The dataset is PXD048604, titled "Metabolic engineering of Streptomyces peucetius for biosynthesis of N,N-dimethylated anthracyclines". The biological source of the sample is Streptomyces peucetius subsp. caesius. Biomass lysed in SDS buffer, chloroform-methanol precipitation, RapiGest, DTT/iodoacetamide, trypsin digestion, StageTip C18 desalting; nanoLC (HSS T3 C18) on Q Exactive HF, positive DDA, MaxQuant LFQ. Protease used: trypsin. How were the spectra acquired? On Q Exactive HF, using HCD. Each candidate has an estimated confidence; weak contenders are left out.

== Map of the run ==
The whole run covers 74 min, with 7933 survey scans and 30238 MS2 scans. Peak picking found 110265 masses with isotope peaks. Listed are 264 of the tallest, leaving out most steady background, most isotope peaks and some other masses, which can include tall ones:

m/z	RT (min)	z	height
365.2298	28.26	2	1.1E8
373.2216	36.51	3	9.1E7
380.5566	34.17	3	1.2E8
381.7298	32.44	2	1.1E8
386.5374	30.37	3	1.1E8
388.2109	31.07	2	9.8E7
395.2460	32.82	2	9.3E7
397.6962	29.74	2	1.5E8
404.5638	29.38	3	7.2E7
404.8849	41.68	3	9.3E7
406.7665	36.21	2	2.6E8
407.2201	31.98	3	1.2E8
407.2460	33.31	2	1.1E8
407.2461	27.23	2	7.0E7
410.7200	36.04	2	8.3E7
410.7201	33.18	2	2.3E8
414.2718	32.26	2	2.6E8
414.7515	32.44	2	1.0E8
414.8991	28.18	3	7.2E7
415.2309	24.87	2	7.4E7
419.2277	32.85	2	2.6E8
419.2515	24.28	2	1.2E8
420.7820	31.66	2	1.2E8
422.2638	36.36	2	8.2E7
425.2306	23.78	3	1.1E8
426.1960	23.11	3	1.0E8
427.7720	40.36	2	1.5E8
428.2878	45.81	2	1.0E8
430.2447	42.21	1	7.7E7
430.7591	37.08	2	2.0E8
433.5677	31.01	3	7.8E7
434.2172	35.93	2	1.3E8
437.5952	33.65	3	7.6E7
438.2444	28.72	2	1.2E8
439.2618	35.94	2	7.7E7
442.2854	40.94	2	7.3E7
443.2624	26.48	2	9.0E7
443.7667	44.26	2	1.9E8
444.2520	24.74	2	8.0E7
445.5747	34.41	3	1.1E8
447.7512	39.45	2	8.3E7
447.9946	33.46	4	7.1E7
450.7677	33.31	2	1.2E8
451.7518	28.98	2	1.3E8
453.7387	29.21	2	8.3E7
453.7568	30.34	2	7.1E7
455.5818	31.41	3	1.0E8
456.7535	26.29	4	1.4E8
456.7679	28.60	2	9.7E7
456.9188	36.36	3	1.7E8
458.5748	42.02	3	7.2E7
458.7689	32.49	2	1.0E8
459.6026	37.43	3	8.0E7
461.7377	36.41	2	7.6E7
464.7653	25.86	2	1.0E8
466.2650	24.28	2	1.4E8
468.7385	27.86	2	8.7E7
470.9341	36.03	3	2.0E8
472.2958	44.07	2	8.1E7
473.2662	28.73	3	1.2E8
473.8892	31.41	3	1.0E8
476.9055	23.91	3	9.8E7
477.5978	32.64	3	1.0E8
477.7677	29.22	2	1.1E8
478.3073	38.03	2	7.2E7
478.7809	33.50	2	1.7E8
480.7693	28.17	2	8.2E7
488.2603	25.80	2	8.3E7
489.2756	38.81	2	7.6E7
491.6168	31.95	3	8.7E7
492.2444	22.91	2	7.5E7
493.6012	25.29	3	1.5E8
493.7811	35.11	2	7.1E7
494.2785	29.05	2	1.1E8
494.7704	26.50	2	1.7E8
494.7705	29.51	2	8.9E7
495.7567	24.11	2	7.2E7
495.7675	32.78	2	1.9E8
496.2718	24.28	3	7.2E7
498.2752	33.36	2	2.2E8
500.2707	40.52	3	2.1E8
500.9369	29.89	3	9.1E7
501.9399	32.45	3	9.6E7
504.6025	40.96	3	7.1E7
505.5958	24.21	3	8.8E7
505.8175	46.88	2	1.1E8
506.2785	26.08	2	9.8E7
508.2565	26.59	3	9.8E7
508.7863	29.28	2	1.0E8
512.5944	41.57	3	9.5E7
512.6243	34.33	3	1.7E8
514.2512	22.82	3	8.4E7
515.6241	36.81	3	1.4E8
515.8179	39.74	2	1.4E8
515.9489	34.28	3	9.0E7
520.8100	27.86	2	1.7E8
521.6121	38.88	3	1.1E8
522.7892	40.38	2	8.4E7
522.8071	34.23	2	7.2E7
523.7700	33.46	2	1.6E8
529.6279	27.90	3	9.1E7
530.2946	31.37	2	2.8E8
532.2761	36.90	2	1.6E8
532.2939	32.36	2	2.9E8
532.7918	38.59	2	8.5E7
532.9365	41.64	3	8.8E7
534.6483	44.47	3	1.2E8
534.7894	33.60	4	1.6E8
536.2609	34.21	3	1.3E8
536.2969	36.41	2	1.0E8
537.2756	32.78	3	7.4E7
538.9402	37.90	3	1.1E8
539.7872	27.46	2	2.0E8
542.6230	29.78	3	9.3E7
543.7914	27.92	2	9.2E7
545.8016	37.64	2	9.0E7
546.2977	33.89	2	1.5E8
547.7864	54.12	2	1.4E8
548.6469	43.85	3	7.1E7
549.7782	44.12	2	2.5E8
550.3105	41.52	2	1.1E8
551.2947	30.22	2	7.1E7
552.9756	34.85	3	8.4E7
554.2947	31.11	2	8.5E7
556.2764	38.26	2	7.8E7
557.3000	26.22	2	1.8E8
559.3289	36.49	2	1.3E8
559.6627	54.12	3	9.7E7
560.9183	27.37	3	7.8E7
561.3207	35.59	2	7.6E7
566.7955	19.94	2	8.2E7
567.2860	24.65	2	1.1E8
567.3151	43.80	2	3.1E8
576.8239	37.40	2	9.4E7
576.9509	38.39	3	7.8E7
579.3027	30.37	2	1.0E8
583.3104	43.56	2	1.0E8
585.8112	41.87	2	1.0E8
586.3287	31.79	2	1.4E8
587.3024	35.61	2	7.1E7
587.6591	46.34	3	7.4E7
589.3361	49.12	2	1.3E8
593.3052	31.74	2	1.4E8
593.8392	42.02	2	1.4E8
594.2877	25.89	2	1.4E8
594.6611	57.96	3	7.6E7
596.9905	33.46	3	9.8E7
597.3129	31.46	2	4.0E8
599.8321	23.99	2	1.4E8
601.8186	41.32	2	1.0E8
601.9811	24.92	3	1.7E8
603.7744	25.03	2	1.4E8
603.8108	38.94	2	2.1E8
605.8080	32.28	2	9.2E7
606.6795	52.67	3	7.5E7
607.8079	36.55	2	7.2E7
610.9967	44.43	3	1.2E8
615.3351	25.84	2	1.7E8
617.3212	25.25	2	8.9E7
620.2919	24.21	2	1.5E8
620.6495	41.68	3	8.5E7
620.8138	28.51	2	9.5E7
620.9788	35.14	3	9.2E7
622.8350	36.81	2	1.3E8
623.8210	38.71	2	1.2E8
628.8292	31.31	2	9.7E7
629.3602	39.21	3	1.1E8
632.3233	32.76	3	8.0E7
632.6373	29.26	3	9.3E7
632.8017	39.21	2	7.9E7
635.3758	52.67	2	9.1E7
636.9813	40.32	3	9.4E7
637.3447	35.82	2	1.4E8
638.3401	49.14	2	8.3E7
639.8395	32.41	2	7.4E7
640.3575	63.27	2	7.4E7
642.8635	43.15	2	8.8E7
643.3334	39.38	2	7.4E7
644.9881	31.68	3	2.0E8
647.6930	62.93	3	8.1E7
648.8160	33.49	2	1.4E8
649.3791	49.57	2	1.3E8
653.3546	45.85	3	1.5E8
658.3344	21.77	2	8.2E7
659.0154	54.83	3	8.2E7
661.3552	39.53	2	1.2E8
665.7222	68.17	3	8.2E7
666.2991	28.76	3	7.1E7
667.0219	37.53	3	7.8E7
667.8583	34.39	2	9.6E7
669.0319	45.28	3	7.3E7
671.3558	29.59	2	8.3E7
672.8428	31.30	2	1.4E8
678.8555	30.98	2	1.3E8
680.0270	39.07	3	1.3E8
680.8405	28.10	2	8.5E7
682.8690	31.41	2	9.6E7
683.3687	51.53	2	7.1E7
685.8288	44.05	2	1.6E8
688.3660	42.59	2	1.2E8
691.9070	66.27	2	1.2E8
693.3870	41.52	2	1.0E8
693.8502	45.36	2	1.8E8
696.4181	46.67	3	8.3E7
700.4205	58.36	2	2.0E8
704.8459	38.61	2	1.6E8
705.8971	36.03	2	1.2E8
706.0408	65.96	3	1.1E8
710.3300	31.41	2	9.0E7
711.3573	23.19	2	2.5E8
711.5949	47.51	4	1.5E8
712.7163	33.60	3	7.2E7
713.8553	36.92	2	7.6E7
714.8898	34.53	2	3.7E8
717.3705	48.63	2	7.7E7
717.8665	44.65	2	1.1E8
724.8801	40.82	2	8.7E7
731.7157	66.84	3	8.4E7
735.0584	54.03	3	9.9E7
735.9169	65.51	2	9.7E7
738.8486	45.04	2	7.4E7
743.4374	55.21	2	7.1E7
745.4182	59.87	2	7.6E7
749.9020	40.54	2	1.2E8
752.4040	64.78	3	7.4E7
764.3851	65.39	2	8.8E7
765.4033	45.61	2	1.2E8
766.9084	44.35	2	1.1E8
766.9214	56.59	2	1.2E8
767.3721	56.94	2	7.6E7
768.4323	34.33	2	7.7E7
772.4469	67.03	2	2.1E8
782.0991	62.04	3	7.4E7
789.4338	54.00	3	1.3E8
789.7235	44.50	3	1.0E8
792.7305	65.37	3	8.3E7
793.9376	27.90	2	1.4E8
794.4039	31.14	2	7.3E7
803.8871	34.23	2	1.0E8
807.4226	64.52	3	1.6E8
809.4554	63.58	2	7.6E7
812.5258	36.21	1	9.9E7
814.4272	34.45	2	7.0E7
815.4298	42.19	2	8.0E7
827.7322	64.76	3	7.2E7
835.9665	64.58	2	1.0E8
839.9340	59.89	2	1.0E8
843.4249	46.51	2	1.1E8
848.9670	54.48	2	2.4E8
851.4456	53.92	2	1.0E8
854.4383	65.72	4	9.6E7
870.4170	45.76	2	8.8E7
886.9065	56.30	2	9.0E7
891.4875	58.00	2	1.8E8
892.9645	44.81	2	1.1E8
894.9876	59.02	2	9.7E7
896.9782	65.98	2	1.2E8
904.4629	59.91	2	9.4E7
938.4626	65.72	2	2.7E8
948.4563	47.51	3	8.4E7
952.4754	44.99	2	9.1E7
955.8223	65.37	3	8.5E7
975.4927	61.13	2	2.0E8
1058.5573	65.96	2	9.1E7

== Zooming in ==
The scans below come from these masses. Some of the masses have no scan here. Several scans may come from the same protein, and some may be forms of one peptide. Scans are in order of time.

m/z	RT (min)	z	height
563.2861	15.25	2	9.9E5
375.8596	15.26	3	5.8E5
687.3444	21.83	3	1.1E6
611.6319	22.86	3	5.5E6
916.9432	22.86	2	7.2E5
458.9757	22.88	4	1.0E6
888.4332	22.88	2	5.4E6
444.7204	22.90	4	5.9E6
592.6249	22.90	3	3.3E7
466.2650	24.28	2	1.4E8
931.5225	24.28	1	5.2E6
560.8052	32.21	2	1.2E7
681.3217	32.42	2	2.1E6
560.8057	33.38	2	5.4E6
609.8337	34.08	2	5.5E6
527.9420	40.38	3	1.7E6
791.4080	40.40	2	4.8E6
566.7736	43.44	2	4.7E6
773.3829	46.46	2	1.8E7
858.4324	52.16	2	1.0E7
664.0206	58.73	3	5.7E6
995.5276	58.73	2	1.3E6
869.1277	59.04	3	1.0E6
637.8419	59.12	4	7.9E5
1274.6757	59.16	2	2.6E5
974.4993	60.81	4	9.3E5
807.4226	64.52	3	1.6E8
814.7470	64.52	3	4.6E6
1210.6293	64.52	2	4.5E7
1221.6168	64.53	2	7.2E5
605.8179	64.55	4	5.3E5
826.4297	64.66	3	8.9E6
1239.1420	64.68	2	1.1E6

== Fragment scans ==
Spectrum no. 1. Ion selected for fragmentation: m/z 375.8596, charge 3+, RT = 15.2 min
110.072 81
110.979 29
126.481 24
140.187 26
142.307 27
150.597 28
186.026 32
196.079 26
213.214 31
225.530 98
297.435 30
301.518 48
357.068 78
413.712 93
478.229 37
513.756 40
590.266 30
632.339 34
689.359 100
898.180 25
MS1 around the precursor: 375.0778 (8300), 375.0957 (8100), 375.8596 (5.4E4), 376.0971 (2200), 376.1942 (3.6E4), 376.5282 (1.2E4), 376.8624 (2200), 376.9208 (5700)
Best hit: VAEHGEQTVR
Confidence: 0.99
Annotation: 110.07 (Imm-H), 413.71 (y7^2+), 478.23 (y8^2+), 513.76 (y9^2+), 632.34 (y5), 689.36 (y6)

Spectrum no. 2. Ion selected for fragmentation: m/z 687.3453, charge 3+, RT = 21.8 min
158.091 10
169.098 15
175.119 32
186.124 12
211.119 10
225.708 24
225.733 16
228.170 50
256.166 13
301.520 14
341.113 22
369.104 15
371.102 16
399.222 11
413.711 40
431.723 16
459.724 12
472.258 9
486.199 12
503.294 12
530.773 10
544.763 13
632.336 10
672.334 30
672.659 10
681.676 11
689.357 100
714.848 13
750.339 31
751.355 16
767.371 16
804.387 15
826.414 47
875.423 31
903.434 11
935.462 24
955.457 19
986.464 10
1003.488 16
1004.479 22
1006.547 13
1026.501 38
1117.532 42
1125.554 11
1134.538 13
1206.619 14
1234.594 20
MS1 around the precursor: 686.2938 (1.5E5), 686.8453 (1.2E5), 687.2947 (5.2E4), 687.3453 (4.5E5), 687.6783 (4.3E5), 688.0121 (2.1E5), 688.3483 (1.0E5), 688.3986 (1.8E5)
Against scan 1, the neutral mass is about 934.46 Da heavier. Recurring here: scan 1's y5, y6 and y7^2+.
Best hit: ARETYEK[Carbamidomethyl]VAEHGEQTVR
Confidence: 0.75
Annotation: 158.09 (y1-NH3), 175.12 (y1), 211.12 (b2-NH3), 413.71 (y7^2+), 459.72 (b7-NH3^2+), 503.29 (y4), 632.34 (y5), 672.33 (y6-NH3), 681.68 (parent-NH3^3+), 689.36 (y6), 714.85 (b12^2+), 750.34 (b6), 826.41 (y7), 935.46 (b7), 955.46 (y8), 1026.50 (y9), 1125.55 (y10), 1234.59 (b10)

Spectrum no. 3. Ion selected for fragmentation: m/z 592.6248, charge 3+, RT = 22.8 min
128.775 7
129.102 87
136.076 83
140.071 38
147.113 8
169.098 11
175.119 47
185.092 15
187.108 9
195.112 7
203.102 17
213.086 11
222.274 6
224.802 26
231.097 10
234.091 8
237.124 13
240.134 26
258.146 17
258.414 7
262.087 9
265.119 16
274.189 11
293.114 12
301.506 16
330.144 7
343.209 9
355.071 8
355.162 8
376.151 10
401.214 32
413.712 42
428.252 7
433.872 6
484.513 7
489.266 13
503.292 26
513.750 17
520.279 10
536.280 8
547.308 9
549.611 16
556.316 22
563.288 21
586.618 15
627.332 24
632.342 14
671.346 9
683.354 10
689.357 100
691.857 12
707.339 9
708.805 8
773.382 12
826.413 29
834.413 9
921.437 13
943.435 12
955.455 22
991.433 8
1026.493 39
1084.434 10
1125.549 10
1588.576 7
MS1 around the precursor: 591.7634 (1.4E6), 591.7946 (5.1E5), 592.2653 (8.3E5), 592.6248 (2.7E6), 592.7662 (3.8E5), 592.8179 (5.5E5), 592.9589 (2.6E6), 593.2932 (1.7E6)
Compared with scan 1, the neutral mass is about 650.30 Da heavier. The peaks in common include that scan's y5, y6, y7^2+ and y9^2+.
Best hit: ETYEKVAEHGEQTVR
Confidence: 0.99
Annotation: 136.08 (Imm-Y), 175.12 (y1), 203.10 (a2), 213.09 (b2-H2O), 231.10 (b2), 237.12 (internal TY-CO), 240.13 (internal EK-H2O), 258.15 (internal EK), 265.12 (internal TY), 274.19 (y2), 293.11 (internal YE), 376.15 (b3-H2O), 413.71 (y7^2+), 428.25 (internal EKVA), 503.29 (y4), 513.75 (y9^2+), 520.28 (internal YEKV), 549.61 (y14^3+), 563.29 (y10^2+), 586.62 (parent-H2O^3+), 627.33 (y11^2+), 632.34 (y5), 671.35 (y6-H2O), 689.36 (y6), 691.86 (y12^2+), 773.38 (y13^2+), 826.41 (y7), 955.46 (y8), 1026.49 (y9), 1125.55 (y10)

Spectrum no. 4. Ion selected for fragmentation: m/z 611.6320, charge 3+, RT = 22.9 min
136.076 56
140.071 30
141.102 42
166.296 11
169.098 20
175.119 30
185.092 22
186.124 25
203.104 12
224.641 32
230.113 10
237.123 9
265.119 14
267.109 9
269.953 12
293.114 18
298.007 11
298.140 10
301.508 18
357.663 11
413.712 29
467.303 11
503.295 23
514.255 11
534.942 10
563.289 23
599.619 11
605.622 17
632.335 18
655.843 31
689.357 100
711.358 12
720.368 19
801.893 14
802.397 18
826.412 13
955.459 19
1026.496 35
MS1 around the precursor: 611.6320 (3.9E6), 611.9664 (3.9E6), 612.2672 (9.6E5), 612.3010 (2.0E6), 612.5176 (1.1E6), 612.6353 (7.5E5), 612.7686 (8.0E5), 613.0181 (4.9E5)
Compared with scan 3, the neutral mass is about 57.02 Da heavier. Recurring here: scan 3's y4, y5, y6, y7, y7^2+, y8, y9 and y10^2+. Moved by the same mass, divided by the ion's charge: scan 3's y11^2+ to 655.84, y12^2+ to 720.37, y13^2+ to 801.89.
Best hit: ETYEK[Carbamidomethyl]VAEHGEQTVR
Confidence: 0.90
Annotation: 136.08 (Imm-Y), 175.12 (y1), 203.10 (a2), 230.11 (internal QT), 237.12 (internal TY-CO), 265.12 (internal TY), 267.11 (internal EH), 293.11 (internal YE), 413.71 (y7^2+), 503.30 (y4), 563.29 (y10^2+), 605.62 (parent-H2O^3+), 632.34 (y5), 655.84 (y11^2+), 689.36 (y6), 711.36 (y12-H2O^2+), 720.37 (y12^2+), 801.89 (y13^2+), 802.40 (y13^2+ isotope), 826.41 (y7), 955.46 (y8), 1026.50 (y9)

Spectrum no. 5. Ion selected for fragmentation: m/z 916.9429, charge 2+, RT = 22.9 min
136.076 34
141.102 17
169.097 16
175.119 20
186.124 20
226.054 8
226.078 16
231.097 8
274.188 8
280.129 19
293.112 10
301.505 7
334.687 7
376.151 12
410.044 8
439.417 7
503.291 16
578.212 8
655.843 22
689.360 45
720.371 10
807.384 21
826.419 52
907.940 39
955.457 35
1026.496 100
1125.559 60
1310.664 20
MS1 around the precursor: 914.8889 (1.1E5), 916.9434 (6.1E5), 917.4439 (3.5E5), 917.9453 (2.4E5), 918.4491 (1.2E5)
Same neutral mass as scan 4, at another charge and at about the same time. Recurring here: scan 4's y1, y4, y6, y7, y8, y9, y11^2+ and y12^2+.
Best hit: ETYEK[Carbamidomethyl]VAEHGEQTVR
Confidence: 0.75
Annotation: 136.08 (Imm-Y), 175.12 (y1), 231.10 (b2), 274.19 (y2), 293.11 (internal YE), 376.15 (b3-H2O), 503.29 (y4), 655.84 (y11^2+), 689.36 (y6), 720.37 (y12^2+), 807.38 (b6), 826.42 (y7), 907.94 (parent-H2O^2+), 955.46 (y8), 1026.50 (y9), 1125.56 (y10), 1310.66 (y11)

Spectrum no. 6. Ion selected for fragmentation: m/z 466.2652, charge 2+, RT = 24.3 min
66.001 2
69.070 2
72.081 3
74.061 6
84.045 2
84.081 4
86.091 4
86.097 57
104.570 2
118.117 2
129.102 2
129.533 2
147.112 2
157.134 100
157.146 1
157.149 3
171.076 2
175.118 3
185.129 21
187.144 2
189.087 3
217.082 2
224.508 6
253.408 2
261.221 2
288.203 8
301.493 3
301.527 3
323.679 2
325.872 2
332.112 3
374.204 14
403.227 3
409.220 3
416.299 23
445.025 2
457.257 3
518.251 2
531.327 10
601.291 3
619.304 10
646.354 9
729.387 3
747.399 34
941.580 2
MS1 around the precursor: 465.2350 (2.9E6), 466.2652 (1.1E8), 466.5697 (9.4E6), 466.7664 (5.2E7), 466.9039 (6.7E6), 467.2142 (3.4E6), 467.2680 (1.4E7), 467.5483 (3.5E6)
Best hit: AITDDLRK
Confidence: 0.98
Annotation: 74.06 (Imm-T), 84.08 (Imm-K-NH3), 86.10 (Imm-L/I), 129.10 (y1-H2O), 147.11 (y1), 157.13 (a2), 185.13 (b2), 189.09 (internal TD-CO), 217.08 (internal TD), 323.68 (y5^2+), 374.20 (y6^2+), 416.30 (y3), 457.26 (parent-H2O^2+), 531.33 (y4), 646.35 (y5), 729.39 (y6-H2O), 747.40 (y6)

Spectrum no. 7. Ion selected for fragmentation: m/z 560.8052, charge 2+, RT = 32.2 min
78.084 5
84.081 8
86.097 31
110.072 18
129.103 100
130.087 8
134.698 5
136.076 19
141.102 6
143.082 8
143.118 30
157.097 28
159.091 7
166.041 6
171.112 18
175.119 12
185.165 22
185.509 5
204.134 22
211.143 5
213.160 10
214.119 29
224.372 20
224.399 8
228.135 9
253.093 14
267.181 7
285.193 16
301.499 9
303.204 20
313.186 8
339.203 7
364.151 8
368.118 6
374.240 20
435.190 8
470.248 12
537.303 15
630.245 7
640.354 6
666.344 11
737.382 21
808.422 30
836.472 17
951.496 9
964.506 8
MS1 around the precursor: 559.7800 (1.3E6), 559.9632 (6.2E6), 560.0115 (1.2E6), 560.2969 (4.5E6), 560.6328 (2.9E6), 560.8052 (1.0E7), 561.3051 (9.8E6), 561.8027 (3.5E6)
Best hit: no peptide assigned

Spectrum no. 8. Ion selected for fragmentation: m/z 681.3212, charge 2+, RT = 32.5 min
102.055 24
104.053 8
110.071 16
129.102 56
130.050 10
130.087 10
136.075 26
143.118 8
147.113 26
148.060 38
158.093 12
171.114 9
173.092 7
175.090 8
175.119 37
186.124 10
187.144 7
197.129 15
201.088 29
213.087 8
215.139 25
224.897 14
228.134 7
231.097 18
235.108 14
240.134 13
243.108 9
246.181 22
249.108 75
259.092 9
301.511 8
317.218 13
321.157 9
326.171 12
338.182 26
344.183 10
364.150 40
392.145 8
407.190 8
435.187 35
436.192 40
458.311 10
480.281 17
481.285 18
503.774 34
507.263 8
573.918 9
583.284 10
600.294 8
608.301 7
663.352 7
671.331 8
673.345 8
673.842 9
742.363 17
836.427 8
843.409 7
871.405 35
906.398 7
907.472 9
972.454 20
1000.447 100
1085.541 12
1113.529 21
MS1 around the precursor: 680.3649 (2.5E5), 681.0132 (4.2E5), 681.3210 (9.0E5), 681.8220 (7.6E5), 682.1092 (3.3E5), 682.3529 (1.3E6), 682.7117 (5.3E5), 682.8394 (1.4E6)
Best hit: AWRGEAAEELTE
Confidence: 0.50
Alternatives: AWRGEAAEEITE (0.50)
The sequence fits with Ile and with Leu.
Annotation for the first candidate: 102.06 (Imm-E), 130.05 (y1-H2O), 148.06 (y1), 231.10 (y2-H2O), 249.11 (y2), 344.18 (y3-H2O), 600.29 (b5), 671.33 (b6), 742.36 (b7), 843.41 (a8), 871.41 (b8), 972.45 (a9), 1000.45 (b9), 1085.54 (a10), 1113.53 (b10)

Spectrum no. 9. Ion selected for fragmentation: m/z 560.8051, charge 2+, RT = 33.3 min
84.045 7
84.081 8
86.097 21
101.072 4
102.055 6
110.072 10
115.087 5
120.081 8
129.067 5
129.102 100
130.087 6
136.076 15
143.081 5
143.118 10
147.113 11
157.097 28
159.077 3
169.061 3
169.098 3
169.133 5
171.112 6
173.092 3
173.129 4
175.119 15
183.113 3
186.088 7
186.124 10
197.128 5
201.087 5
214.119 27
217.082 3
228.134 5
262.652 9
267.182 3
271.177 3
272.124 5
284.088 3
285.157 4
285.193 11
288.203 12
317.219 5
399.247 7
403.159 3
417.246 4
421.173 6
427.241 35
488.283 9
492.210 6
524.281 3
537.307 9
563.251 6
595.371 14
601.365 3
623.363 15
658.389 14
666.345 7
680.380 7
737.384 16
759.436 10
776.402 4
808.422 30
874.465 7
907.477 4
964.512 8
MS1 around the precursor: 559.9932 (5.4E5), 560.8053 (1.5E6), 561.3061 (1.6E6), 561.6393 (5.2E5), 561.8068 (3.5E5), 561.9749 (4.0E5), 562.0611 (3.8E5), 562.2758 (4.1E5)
Best hit: GVGVAAE[Carbamidomethyl]YAVK
Confidence: 0.50
Annotation: 84.08 (Imm-K-NH3), 115.09 (internal AA-CO), 129.10 (a2), 130.09 (y1-NH3), 136.08 (Imm-Y), 143.08 (internal AA), 143.12 (internal VA-CO), 147.11 (y1), 157.10 (b2), 171.11 (internal VA), 186.12 (a3), 214.12 (b3), 228.13 (internal GVA), 317.22 (y3), 403.16 (internal AE[Carbamidomethyl]Y-H2O), 421.17 (internal AE[Carbamidomethyl]Y), 492.21 (internal AAE[Carbamidomethyl]Y), 666.35 (y5), 737.38 (y6), 808.42 (y7), 964.51 (y9)

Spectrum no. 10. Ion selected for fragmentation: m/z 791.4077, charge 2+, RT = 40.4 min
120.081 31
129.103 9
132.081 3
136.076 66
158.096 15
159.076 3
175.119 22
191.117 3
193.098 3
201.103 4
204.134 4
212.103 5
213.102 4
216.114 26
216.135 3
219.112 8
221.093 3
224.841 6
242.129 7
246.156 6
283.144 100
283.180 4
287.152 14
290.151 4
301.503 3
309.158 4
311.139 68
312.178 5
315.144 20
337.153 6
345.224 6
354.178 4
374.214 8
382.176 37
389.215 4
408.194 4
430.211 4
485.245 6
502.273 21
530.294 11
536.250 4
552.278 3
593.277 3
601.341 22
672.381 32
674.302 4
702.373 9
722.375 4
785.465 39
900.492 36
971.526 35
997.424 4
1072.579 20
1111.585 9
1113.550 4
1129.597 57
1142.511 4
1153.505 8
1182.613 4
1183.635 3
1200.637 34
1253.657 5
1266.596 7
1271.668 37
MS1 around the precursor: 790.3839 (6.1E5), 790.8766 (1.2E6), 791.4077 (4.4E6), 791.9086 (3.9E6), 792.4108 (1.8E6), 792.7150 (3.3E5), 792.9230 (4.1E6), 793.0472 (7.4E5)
Best hit: YFAAGTADLAVQQAR
Confidence: 0.99
Annotation: 120.08 (Imm-F), 136.08 (Imm-Y), 159.08 (internal GT), 175.12 (y1), 191.12 (internal FA-CO), 219.11 (internal FA), 246.16 (y2), 283.14 (a2), 290.15 (internal FAA), 311.14 (b2), 354.18 (a3), 374.21 (y3), 382.18 (b3), 485.25 (y4-NH3), 502.27 (y4), 593.28 (b6-H2O), 601.34 (y5), 672.38 (y6), 785.47 (y7), 900.49 (y8), 971.53 (y9), 1072.58 (y10), 1111.59 (y11-H2O), 1129.60 (y11), 1182.61 (y12-H2O), 1200.64 (y12), 1253.66 (y13-H2O), 1271.67 (y13)

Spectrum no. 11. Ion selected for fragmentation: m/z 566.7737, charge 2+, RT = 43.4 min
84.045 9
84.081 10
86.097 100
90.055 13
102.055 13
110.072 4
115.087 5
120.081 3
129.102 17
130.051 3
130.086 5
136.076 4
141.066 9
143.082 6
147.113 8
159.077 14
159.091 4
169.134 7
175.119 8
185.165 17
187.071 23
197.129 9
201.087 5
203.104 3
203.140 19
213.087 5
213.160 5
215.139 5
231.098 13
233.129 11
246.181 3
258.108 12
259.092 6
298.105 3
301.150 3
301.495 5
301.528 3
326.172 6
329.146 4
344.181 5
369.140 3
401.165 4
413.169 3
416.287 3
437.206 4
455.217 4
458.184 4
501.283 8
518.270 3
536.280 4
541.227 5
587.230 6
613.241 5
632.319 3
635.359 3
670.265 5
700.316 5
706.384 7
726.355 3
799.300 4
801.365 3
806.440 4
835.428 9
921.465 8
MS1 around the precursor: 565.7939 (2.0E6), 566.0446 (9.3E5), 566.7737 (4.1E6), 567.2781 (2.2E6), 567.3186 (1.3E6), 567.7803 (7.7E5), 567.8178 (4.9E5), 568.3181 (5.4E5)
Best hit: GEAAEELTEIA
Confidence: 0.50
Alternatives: GEAAEEITEIA (0.50)
The sequence fits with Ile and with Leu.
Annotation for the first candidate: 84.05 (Imm-E-H2O), 86.10 (Imm-L/I), 90.06 (y1), 102.06 (Imm-E), 159.08 (a2), 187.07 (b2), 203.14 (y2), 258.11 (b3), 301.15 (a4), 326.17 (internal ELT-H2O), 329.15 (b4), 344.18 (internal ELT), 401.17 (internal EAAE), 458.18 (b5), 587.23 (b6), 700.32 (b7), 801.37 (b8)

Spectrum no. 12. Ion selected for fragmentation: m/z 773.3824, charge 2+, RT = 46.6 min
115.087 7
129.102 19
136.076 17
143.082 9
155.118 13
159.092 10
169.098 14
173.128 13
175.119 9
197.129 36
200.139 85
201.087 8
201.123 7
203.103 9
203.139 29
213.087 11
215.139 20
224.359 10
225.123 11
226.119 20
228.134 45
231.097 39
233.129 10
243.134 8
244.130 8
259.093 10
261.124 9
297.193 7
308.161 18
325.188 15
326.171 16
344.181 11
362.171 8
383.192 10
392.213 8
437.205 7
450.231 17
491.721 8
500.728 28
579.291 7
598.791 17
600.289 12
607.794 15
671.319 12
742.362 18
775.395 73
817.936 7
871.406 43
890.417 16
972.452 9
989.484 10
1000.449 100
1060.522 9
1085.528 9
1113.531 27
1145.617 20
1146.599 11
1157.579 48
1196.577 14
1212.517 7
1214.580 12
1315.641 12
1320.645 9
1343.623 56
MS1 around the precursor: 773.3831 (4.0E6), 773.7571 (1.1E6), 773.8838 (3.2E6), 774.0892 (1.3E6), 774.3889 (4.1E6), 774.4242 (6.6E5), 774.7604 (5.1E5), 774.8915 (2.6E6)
Best hit: AWRGEAAEELTEIA
Confidence: 0.50
Alternatives: AWRGEAAEEITEIA (0.50)
The sequence fits with Ile and with Leu.
Annotation for the first candidate: 159.09 (Imm-W), 203.14 (y2), 326.17 (internal ELT-H2O), 344.18 (internal ELT), 491.72 (b9-H2O^2+), 500.73 (b9^2+), 598.79 (b11-H2O^2+), 600.29 (b5), 607.79 (b11^2+), 742.36 (b7), 871.41 (b8), 972.45 (a9), 1000.45 (b9), 1113.53 (b10), 1196.58 (b11-H2O), 1214.58 (b11), 1343.62 (b12)

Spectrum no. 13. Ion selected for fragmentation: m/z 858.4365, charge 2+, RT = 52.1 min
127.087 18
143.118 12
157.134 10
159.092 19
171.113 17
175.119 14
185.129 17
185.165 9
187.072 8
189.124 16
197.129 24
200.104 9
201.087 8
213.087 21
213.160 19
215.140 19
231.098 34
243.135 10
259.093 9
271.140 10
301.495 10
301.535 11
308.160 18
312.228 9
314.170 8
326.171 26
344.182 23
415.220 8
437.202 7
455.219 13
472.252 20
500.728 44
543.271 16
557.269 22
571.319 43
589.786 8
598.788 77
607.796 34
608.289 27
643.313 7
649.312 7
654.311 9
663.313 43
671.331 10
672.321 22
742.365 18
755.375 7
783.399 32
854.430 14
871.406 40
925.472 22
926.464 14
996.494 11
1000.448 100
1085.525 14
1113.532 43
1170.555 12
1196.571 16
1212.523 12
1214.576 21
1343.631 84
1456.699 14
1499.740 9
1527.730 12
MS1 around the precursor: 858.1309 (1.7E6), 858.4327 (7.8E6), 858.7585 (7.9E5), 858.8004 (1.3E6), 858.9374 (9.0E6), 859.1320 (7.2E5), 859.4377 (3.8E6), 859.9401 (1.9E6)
Best hit: AWRGEAAEELTEIAVA
Confidence: 0.50
Alternatives: AWRGEAAEEITEIAVA (0.50)
The sequence fits with Ile and with Leu.
Annotation for the first candidate: 157.13 (internal IA-CO), 159.09 (Imm-W), 171.11 (y2-H2O), 185.13 (internal IA), 187.07 (internal GE), 189.12 (y2), 197.13 (internal LT-H2O), 201.09 (internal EA), 213.09 (internal TE-H2O), 215.14 (internal LT), 231.10 (internal TE), 243.14 (internal EL), 259.09 (internal EE), 314.17 (internal EIA), 326.17 (internal ELT-H2O), 344.18 (internal ELT), 415.22 (internal TEIA), 500.73 (b9^2+), 557.27 (b10^2+), 598.79 (b11-H2O^2+), 607.80 (b11^2+), 654.31 (b6-NH3), 663.31 (b12-H2O^2+), 671.33 (b6), 672.32 (b12^2+), 742.37 (b7), 755.38 (b14-H2O^2+), 871.41 (b8), 1000.45 (b9), 1113.53 (b10), 1196.57 (b11-H2O), 1214.58 (b11), 1343.63 (b12), 1456.70 (b13), 1499.74 (a14), 1527.73 (b14)

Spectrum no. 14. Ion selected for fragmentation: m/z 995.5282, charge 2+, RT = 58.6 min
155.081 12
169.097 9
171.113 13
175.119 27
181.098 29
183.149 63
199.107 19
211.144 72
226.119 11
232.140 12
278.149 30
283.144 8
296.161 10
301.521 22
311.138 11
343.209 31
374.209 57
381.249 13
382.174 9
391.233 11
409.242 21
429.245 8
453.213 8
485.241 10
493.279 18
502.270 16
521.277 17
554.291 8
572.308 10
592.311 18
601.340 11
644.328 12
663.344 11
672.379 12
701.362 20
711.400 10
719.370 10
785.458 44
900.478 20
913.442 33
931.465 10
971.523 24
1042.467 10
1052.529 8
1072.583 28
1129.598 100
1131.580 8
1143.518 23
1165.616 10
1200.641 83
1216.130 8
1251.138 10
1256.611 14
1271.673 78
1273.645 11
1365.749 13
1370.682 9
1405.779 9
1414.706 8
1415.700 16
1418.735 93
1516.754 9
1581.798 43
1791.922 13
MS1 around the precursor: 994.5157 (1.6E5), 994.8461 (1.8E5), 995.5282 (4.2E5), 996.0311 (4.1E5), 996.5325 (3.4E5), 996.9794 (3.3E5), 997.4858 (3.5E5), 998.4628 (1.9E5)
Against scan 10, this peptide measures about 408.24 Da heavier. Shared peaks include that scan's y6, y7, y8, y9, y10, y11, y12 and y13. Shifted by that mass: scan 10's b2 to 719.37 (b6 here).
Best hit: PTPLYFAAGTADLAVQQAR
Confidence: 0.98
Annotation: 171.11 (a2), 175.12 (y1), 181.10 (b2-H2O), 183.15 (internal PL-CO), 199.11 (b2), 211.14 (internal PL), 278.15 (b3-H2O), 283.14 (internal YF-CO), 296.16 (b3), 311.14 (internal YF), 374.21 (y3), 381.25 (a4), 382.17 (internal YFA), 391.23 (b4-H2O), 409.24 (b4), 453.21 (internal YFAA), 485.24 (y4-NH3), 502.27 (y4), 521.28 (internal PLYF), 554.29 (b5-H2O), 572.31 (b5), 592.31 (y12-NH3^2+), 601.34 (y5), 663.34 (internal PLYFAA), 672.38 (y6), 701.36 (b6-H2O), 719.37 (b6), 785.46 (y7), 900.48 (y8), 971.52 (y9), 1072.58 (y10), 1129.60 (y11), 1200.64 (y12), 1271.67 (y13), 1418.74 (y14), 1581.80 (y15), 1791.92 (y17)

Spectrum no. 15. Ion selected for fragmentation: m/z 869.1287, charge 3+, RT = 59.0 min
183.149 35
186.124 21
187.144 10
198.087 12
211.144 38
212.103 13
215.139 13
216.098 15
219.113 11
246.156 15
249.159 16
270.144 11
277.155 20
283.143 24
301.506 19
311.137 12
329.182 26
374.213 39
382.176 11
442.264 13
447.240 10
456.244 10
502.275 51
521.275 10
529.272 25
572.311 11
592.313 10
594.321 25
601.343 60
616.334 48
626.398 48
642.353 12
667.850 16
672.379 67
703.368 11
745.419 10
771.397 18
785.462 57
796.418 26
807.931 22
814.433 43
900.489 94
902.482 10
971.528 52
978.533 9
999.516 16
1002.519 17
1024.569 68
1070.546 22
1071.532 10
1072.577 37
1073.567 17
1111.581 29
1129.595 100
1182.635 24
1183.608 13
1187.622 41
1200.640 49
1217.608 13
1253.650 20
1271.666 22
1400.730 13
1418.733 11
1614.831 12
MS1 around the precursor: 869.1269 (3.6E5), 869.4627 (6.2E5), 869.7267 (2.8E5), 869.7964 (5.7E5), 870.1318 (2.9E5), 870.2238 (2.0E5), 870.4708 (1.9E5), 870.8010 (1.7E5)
Relative to scan 14, the neutral mass is about 615.32 Da heavier. Recurring here: scan 14's y7, y8, y9, y10, y11, y12, y13 and y14. Shifted by that mass: scan 14's b2 to 814.43 (b7 here), b4 to 1024.57 (b9 here), b5 to 1187.62 (b10 here).
Best hit: [Carbamidomethyl]-KTLTDPTPLYFAAGTADLAVQQAR
Confidence: 0.65
Alternatives: K[Carbamidomethyl]TLTDPTPLYFAAGTADLAVQQAR (0.25)
Too few site-determining ions to place the modification firmly.
Annotation for the first candidate: 183.15 (internal PL-CO), 186.12 (b1), 187.14 (internal TL-CO), 211.14 (internal PL), 215.14 (internal TL), 219.11 (internal FA), 246.16 (y2), 249.16 (internal LY-CO), 270.14 (b2-NH3), 277.16 (internal LY), 283.14 (internal YF-CO), 311.14 (internal YF), 374.21 (y3), 382.18 (internal YFA), 447.24 (b8-H2O^2+), 456.24 (b8^2+), 502.28 (y4), 521.28 (internal PLYF), 572.31 (internal PTPLY), 592.31 (y12-NH3^2+), 594.32 (b10^2+), 601.34 (y5), 616.33 (b5), 667.85 (b11^2+), 672.38 (y6), 703.37 (b12^2+), 785.46 (y7), 796.42 (b7-H2O), 814.43 (b7), 900.49 (y8), 971.53 (y9), 1024.57 (b9), 1072.58 (y10), 1111.58 (y11-H2O), 1129.60 (y11), 1182.64 (y12-H2O), 1183.61 (y12-NH3), 1187.62 (b10), 1200.64 (y12), 1253.65 (y13-H2O), 1271.67 (y13), 1400.73 (y14-H2O), 1418.73 (y14)

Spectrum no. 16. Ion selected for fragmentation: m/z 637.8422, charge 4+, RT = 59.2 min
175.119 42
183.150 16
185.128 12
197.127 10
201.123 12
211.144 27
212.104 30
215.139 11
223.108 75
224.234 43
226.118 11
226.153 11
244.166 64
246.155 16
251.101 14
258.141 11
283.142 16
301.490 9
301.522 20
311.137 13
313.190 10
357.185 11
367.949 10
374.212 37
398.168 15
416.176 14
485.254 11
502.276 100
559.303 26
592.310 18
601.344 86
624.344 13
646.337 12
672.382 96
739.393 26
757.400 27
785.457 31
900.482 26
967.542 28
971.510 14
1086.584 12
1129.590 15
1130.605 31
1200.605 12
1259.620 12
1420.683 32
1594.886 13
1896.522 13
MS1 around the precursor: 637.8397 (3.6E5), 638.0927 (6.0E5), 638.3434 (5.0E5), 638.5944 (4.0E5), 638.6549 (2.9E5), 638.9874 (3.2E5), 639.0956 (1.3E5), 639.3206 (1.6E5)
Against scan 14, this peptide measures about 558.30 Da heavier. The peaks in common include that scan's y3, y4, y5, y6, y7, y8, y9 and y11. Shifted by that mass: that scan's b2 to 757.40 (b7 here), b4 to 967.54 (b9 here), b5 to 1130.61 (b10 here).
Best hit: KTLTDPTPLYFAAGTADLAVQQAR
Confidence: 0.99
Annotation: 175.12 (y1), 183.15 (internal PL-CO), 185.13 (internal LA), 197.13 (internal TL-H2O), 211.14 (internal PL), 215.14 (internal TL), 246.16 (y2), 283.14 (internal YF-CO), 311.14 (internal YF), 357.19 (y3-NH3), 374.21 (y3), 485.25 (y4-NH3), 502.28 (y4), 559.30 (b5), 592.31 (y12-NH3^2+), 601.34 (y5), 672.38 (y6), 739.39 (b7-H2O), 757.40 (b7), 785.46 (y7), 900.48 (y8), 967.54 (b9), 971.51 (y9), 1129.59 (y11), 1130.61 (b10)

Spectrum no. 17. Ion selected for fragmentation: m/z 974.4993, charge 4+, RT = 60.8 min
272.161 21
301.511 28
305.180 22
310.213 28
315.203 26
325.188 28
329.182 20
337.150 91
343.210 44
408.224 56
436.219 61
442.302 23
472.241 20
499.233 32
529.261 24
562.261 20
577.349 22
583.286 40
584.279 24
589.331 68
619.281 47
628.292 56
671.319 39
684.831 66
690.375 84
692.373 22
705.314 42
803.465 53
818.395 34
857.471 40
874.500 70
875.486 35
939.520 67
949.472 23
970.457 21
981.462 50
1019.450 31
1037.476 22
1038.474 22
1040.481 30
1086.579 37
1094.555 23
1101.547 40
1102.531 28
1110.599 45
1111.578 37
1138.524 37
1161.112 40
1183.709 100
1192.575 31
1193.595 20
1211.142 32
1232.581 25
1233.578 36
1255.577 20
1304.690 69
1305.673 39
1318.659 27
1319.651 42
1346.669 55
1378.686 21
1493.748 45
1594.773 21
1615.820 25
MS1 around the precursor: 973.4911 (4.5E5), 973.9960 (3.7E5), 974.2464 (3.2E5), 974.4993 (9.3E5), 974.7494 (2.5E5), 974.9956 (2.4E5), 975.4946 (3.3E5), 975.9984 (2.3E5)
Best hit: unassigned
A peptide near this m/z would explain some peaks: ELLSEYEFPGDDLPVVK, 2+, precursor 975.49. Ions: 442.30 (y4), 939.52 (y9), 1086.58 (y10), 1378.69 (y12), 1594.77 (y14)

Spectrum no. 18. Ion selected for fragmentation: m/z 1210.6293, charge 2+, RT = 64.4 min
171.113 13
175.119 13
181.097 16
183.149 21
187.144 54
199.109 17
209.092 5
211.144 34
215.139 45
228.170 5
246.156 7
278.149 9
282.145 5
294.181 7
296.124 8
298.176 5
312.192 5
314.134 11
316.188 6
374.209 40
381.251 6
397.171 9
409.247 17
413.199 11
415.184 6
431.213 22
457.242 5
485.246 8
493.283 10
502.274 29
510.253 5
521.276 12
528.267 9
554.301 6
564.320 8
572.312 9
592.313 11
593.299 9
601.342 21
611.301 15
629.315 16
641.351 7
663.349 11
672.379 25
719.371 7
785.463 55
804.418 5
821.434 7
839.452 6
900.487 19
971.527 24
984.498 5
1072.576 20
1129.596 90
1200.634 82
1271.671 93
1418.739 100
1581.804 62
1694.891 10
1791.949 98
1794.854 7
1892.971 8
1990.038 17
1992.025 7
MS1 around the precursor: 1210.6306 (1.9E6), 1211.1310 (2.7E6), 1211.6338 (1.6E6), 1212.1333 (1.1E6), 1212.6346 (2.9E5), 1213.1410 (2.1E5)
Compared with scan 16, this peptide measures about 128.10 Da lighter. Shared peaks include scan 16's y2, y4, y5, y6, y7, y8, y9 and y11. Moved by the same mass: that scan's b5 to 431.21 (b4 here), b7 to 629.32 (b6 here), b9 to 839.45 (b8 here).
Best hit: TLTDPTPLYFAAGTADLAVQQAR
Confidence: 0.99
Annotation: 171.11 (internal AV), 175.12 (y1), 181.10 (internal PT-H2O), 183.15 (internal PL-CO), 187.14 (a2), 199.11 (internal PT), 211.14 (internal PL), 215.14 (b2), 246.16 (y2), 294.18 (internal TPL-H2O), 296.12 (internal TDP-H2O), 298.18 (b3-H2O), 312.19 (internal TPL), 314.13 (internal TDP), 316.19 (b3), 374.21 (internal PLY), 409.25 (internal PTPL), 413.20 (b4-H2O), 415.18 (internal TDPT), 431.21 (b4), 485.25 (y4-NH3), 502.27 (y4), 510.25 (b5-H2O), 521.28 (internal PLYF), 528.27 (b5), 572.31 (internal PTPLY), 592.31 (y12-NH3^2+), 601.34 (y5), 611.30 (b6-H2O), 629.32 (b6), 663.35 (internal PLYFAA), 672.38 (y6), 719.37 (internal PTPLYF), 785.46 (y7), 821.43 (b8-H2O), 839.45 (b8), 900.49 (y8), 971.53 (y9), 984.50 (b9-H2O), 1072.58 (y10), 1129.60 (y11), 1200.63 (y12), 1271.67 (y13), 1418.74 (y14), 1581.80 (y15), 1694.89 (y16), 1791.95 (y17), 1892.97 (y18), 1990.04 (y19)

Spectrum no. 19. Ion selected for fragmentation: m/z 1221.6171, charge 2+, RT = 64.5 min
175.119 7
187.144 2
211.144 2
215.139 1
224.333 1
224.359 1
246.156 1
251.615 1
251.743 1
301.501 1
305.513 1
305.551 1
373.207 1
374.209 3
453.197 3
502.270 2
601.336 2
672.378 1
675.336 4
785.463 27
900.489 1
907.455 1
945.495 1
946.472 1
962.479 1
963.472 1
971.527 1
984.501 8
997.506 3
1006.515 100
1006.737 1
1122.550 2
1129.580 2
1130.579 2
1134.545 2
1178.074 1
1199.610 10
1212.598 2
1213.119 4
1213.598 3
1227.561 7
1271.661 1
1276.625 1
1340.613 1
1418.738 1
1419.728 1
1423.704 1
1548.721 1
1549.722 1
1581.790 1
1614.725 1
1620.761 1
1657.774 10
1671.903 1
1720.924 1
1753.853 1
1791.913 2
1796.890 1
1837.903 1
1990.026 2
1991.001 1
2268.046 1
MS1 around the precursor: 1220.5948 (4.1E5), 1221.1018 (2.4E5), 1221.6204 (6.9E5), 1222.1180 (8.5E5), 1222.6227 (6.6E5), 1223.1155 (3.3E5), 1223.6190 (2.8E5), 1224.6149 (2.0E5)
Compared with scan 18, the neutral mass is about 21.98 Da heavier. Recurring here: scan 18's y8, y9, y11, y13, y14, y15, y17 and y19. Moved by the same mass: scan 18's b4 to 453.20.
Best hit: TLTDPTPLYFAAGTADLAVQQAR and a sodium ion in place of a proton (+21.982 Da), position not fixed by the fragments
Confidence: 0.90
Annotation: 175.12 (y1), 187.14 (a2), 215.14 (b2), 246.16 (y2), 374.21 (y3), 453.20 (b4), 502.27 (y4), 601.34 (y5), 672.38 (y6), 785.46 (y7), 900.49 (y8), 971.53 (y9), 1129.58 (y11), 1130.58 (y11 isotope), 1212.60 (parent-H2O^2+), 1213.12 (parent-NH3^2+), 1271.66 (y13), 1418.74 (y14), 1581.79 (y15), 1657.77 (b16), 1791.91 (y17), 1990.03 (y19)

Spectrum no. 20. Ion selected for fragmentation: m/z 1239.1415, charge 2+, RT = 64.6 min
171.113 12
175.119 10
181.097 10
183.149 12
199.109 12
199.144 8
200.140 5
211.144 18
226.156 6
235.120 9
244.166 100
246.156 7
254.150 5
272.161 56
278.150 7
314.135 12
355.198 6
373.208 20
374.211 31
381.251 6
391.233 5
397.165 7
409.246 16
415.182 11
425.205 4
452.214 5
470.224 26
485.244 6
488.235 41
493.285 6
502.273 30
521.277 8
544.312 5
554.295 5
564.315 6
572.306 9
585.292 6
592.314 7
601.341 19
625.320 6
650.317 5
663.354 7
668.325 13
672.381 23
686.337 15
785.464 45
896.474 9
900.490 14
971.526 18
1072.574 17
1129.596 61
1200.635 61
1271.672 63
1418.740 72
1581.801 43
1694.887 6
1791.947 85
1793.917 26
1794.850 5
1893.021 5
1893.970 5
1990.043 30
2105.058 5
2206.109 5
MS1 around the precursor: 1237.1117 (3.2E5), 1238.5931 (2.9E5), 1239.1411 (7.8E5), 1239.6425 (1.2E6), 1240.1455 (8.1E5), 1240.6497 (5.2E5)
Compared with scan 18, the neutral mass is about 57.02 Da heavier. Shared peaks include that scan's y11, y12, y13, y14, y15, y16, y17 and y19. Shifted by that mass: scan 18's b2 to 272.16, b3 to 373.21, b4 to 488.24, b5 to 585.29, b6 to 686.34.
Best hit: [Carbamidomethyl]-TLTDPTPLYFAAGTADLAVQQAR
Confidence: 0.75
Annotation: 171.11 (internal AV), 175.12 (y1), 181.10 (internal PT-H2O), 183.15 (internal PL-CO), 199.11 (internal PT), 211.14 (internal PL), 244.17 (a2), 246.16 (y2), 254.15 (b2-H2O), 272.16 (b2), 314.14 (internal TDP), 355.20 (b3-H2O), 373.21 (b3), 374.21 (y3), 409.25 (internal PTPL), 415.18 (internal TDPT), 470.22 (b4-H2O), 485.24 (y4-NH3), 488.24 (b4), 502.27 (y4), 521.28 (internal PLYF), 572.31 (internal PTPLY), 585.29 (b5), 592.31 (internal PLYFA), 601.34 (y5), 663.35 (internal PLYFAA), 668.33 (b6-H2O), 672.38 (y6), 686.34 (b6), 785.46 (y7), 896.47 (b8), 900.49 (y8), 971.53 (y9), 1072.57 (y10), 1129.60 (y11), 1200.64 (y12), 1271.67 (y13), 1418.74 (y14), 1581.80 (y15), 1694.89 (y16), 1791.95 (y17), 1990.04 (y19), 2105.06 (y20), 2206.11 (y21)

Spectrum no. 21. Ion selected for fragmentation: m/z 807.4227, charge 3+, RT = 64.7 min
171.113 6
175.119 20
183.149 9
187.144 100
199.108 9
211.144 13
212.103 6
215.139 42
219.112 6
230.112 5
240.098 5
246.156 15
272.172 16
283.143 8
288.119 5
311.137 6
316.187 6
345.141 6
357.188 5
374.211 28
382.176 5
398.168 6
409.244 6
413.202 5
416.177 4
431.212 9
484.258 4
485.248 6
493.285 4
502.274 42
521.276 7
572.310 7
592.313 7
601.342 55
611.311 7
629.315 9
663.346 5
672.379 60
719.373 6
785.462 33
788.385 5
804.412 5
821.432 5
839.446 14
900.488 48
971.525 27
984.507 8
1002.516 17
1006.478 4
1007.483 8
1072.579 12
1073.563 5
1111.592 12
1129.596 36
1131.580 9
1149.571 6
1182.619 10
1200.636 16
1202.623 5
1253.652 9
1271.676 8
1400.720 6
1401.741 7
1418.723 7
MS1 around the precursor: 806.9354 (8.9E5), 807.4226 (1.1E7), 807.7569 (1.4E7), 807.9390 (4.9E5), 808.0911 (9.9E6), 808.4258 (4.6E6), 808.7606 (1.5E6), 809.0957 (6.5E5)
Same neutral mass as scan 18, in a different charge state and at about the same time. Shared peaks include that scan's y7, y8, y9, y10, y11, y12, y13 and y14.
Best hit: TLTDPTPLYFAAGTADLAVQQAR
Confidence: 0.99
Annotation: 171.11 (internal AV), 175.12 (y1), 183.15 (internal PL-CO), 187.14 (a2), 199.11 (internal PT), 211.14 (internal PL), 212.10 (internal AGT-H2O), 215.14 (b2), 219.11 (internal FA), 230.11 (internal AGT), 246.16 (y2), 283.14 (internal YF-CO), 288.12 (internal TAD), 311.14 (internal YF), 316.19 (b3), 345.14 (internal GTAD), 357.19 (y3-NH3), 374.21 (y3), 382.18 (internal YFA), 409.24 (internal PTPL), 413.20 (b4-H2O), 431.21 (b4), 485.25 (y4-NH3), 502.27 (y4), 521.28 (internal PLYF), 572.31 (internal PTPLY), 592.31 (y12-NH3^2+), 601.34 (y5), 611.31 (b6-H2O), 629.32 (b6), 663.35 (internal PLYFAA), 672.38 (y6), 719.37 (internal PTPLYF), 785.46 (y7), 821.43 (b8-H2O), 839.45 (b8), 900.49 (y8), 971.53 (y9), 984.51 (b9-H2O), 1002.52 (b9), 1072.58 (y10), 1111.59 (y11-H2O), 1129.60 (y11), 1131.58 (b10-H2O), 1149.57 (b10), 1182.62 (y12-H2O), 1200.64 (y12), 1202.62 (b11-H2O), 1253.65 (y13-H2O), 1271.68 (y13), 1400.72 (y14-H2O), 1418.72 (y14)

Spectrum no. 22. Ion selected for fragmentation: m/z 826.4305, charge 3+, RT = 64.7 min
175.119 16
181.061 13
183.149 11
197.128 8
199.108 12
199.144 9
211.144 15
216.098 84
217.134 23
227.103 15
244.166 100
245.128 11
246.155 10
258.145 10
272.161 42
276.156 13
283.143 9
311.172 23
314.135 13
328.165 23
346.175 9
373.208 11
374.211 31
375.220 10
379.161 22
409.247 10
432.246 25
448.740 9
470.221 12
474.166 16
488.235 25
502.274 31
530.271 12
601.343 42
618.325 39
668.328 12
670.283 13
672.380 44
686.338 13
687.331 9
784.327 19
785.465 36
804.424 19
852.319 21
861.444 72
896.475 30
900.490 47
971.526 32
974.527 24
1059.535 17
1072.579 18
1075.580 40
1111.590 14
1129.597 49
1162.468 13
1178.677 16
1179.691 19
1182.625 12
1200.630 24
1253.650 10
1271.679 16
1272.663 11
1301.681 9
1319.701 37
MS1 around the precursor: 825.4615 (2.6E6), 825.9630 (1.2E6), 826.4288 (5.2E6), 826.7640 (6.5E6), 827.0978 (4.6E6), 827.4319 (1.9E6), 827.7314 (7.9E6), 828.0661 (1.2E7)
Best hit: [Carbamidomethyl]-TLTDPTPLYFAAGTADLAVQQAR
Confidence: 0.50
Annotation: 175.12 (y1), 183.15 (internal PL-CO), 199.11 (internal PT), 211.14 (internal PL), 244.17 (a2), 246.16 (y2), 272.16 (b2), 314.14 (internal TDP), 373.21 (b3), 374.21 (y3), 409.25 (internal PTPL), 470.22 (b4-H2O), 488.24 (b4), 502.27 (y4), 601.34 (y5), 668.33 (b6-H2O), 672.38 (y6), 686.34 (b6), 785.47 (y7), 896.48 (b8), 900.49 (y8), 971.53 (y9), 1059.54 (b9), 1072.58 (y10), 1111.59 (y11-H2O), 1129.60 (y11), 1182.63 (y12-H2O), 1200.63 (y12), 1253.65 (y13-H2O), 1271.68 (y13)

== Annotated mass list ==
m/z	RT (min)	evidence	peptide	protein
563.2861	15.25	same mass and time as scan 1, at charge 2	VAEHGEQTVR	Heparin-binding hemagglutinin (A0ABY6I8D3)
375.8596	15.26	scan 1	VAEHGEQTVR	Heparin-binding hemagglutinin (A0ABY6I8D3)
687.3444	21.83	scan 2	ARETYEK[Carbamidomethyl]VAEHGEQTVR (uncertain)	Heparin-binding hemagglutinin (A0ABY6I8D3), if the peptide is right
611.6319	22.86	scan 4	ETYEK[Carbamidomethyl]VAEHGEQTVR	Heparin-binding hemagglutinin (A0ABY6I8D3)
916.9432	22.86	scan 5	ETYEK[Carbamidomethyl]VAEHGEQTVR (uncertain)	Heparin-binding hemagglutinin (A0ABY6I8D3), if the peptide is right
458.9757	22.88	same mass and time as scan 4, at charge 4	ETYEK[Carbamidomethyl]VAEHGEQTVR	Heparin-binding hemagglutinin (A0ABY6I8D3)
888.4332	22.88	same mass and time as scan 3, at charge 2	ETYEKVAEHGEQTVR	Heparin-binding hemagglutinin (A0ABY6I8D3)
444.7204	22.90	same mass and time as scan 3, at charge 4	ETYEKVAEHGEQTVR	Heparin-binding hemagglutinin (A0ABY6I8D3)
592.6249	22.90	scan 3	ETYEKVAEHGEQTVR	Heparin-binding hemagglutinin (A0ABY6I8D3)
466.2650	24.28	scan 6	AITDDLRK	Heparin-binding hemagglutinin (A0ABY6I8D3)
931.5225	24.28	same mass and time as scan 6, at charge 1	AITDDLRK	Heparin-binding hemagglutinin (A0ABY6I8D3)
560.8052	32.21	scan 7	unknown	-
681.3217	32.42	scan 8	AWRGEAAEELTE (I or L uncertain)	Heparin-binding hemagglutinin (A0ABY6I8D3)
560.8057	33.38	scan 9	GVGVAAE[Carbamidomethyl]YAVK (only a guess)	Heparin-binding hemagglutinin (A0ABY6I8D3), if the peptide is right
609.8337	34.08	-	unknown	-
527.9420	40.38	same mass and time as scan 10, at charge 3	YFAAGTADLAVQQAR	Heparin-binding hemagglutinin (A0ABY6I8D3)
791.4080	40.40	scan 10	YFAAGTADLAVQQAR	Heparin-binding hemagglutinin (A0ABY6I8D3)
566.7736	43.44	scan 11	GEAAEELTEIA (I or L uncertain)	Heparin-binding hemagglutinin (A0ABY6I8D3)
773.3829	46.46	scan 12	AWRGEAAEELTEIA (I or L uncertain)	Heparin-binding hemagglutinin (A0ABY6I8D3)
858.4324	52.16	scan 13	AWRGEAAEELTEIAVA (I or L uncertain)	Heparin-binding hemagglutinin (A0ABY6I8D3)
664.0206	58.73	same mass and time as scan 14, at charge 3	PTPLYFAAGTADLAVQQAR	Heparin-binding hemagglutinin (A0ABY6I8D3)
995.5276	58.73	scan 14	PTPLYFAAGTADLAVQQAR	Heparin-binding hemagglutinin (A0ABY6I8D3)
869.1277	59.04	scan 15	[Carbamidomethyl]-KTLTDPTPLYFAAGTADLAVQQAR (site uncertain)	Heparin-binding hemagglutinin (A0ABY6I8D3)
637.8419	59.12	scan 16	KTLTDPTPLYFAAGTADLAVQQAR	Heparin-binding hemagglutinin (A0ABY6I8D3)
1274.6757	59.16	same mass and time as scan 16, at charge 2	KTLTDPTPLYFAAGTADLAVQQAR	Heparin-binding hemagglutinin (A0ABY6I8D3)
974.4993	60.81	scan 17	unknown	-
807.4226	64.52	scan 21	TLTDPTPLYFAAGTADLAVQQAR	Heparin-binding hemagglutinin (A0ABY6I8D3)
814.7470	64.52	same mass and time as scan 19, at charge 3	TLTDPTPLYFAAGTADLAVQQAR and a sodium ion in place of a proton (+21.982 Da), position not fixed by the fragments	Heparin-binding hemagglutinin (A0ABY6I8D3)
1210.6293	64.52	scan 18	TLTDPTPLYFAAGTADLAVQQAR	Heparin-binding hemagglutinin (A0ABY6I8D3)
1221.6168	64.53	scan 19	TLTDPTPLYFAAGTADLAVQQAR, carrying a sodium ion in place of a proton (+21.982 Da) at an undetermined site	Heparin-binding hemagglutinin (A0ABY6I8D3)
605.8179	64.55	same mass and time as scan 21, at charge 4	TLTDPTPLYFAAGTADLAVQQAR	Heparin-binding hemagglutinin (A0ABY6I8D3)
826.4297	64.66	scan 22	[Carbamidomethyl]-TLTDPTPLYFAAGTADLAVQQAR (only a guess)	Heparin-binding hemagglutinin (A0ABY6I8D3), if the peptide is right
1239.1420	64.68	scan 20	[Carbamidomethyl]-TLTDPTPLYFAAGTADLAVQQAR (uncertain)	Heparin-binding hemagglutinin (A0ABY6I8D3), if the peptide is right

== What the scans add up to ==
- Scans 1, 3, 4, 6, 8, 10, 11, 12, 13, 14, 15, 16, 18, 19 and 21: 11 peptides of Heparin-binding hemagglutinin (OGH68_16720, A0ABY6I8D3). These scans cover residues 2-32 and 117-147 of its 204 residues. Scans 2, 5, 9, 20 and 22 may belong here too.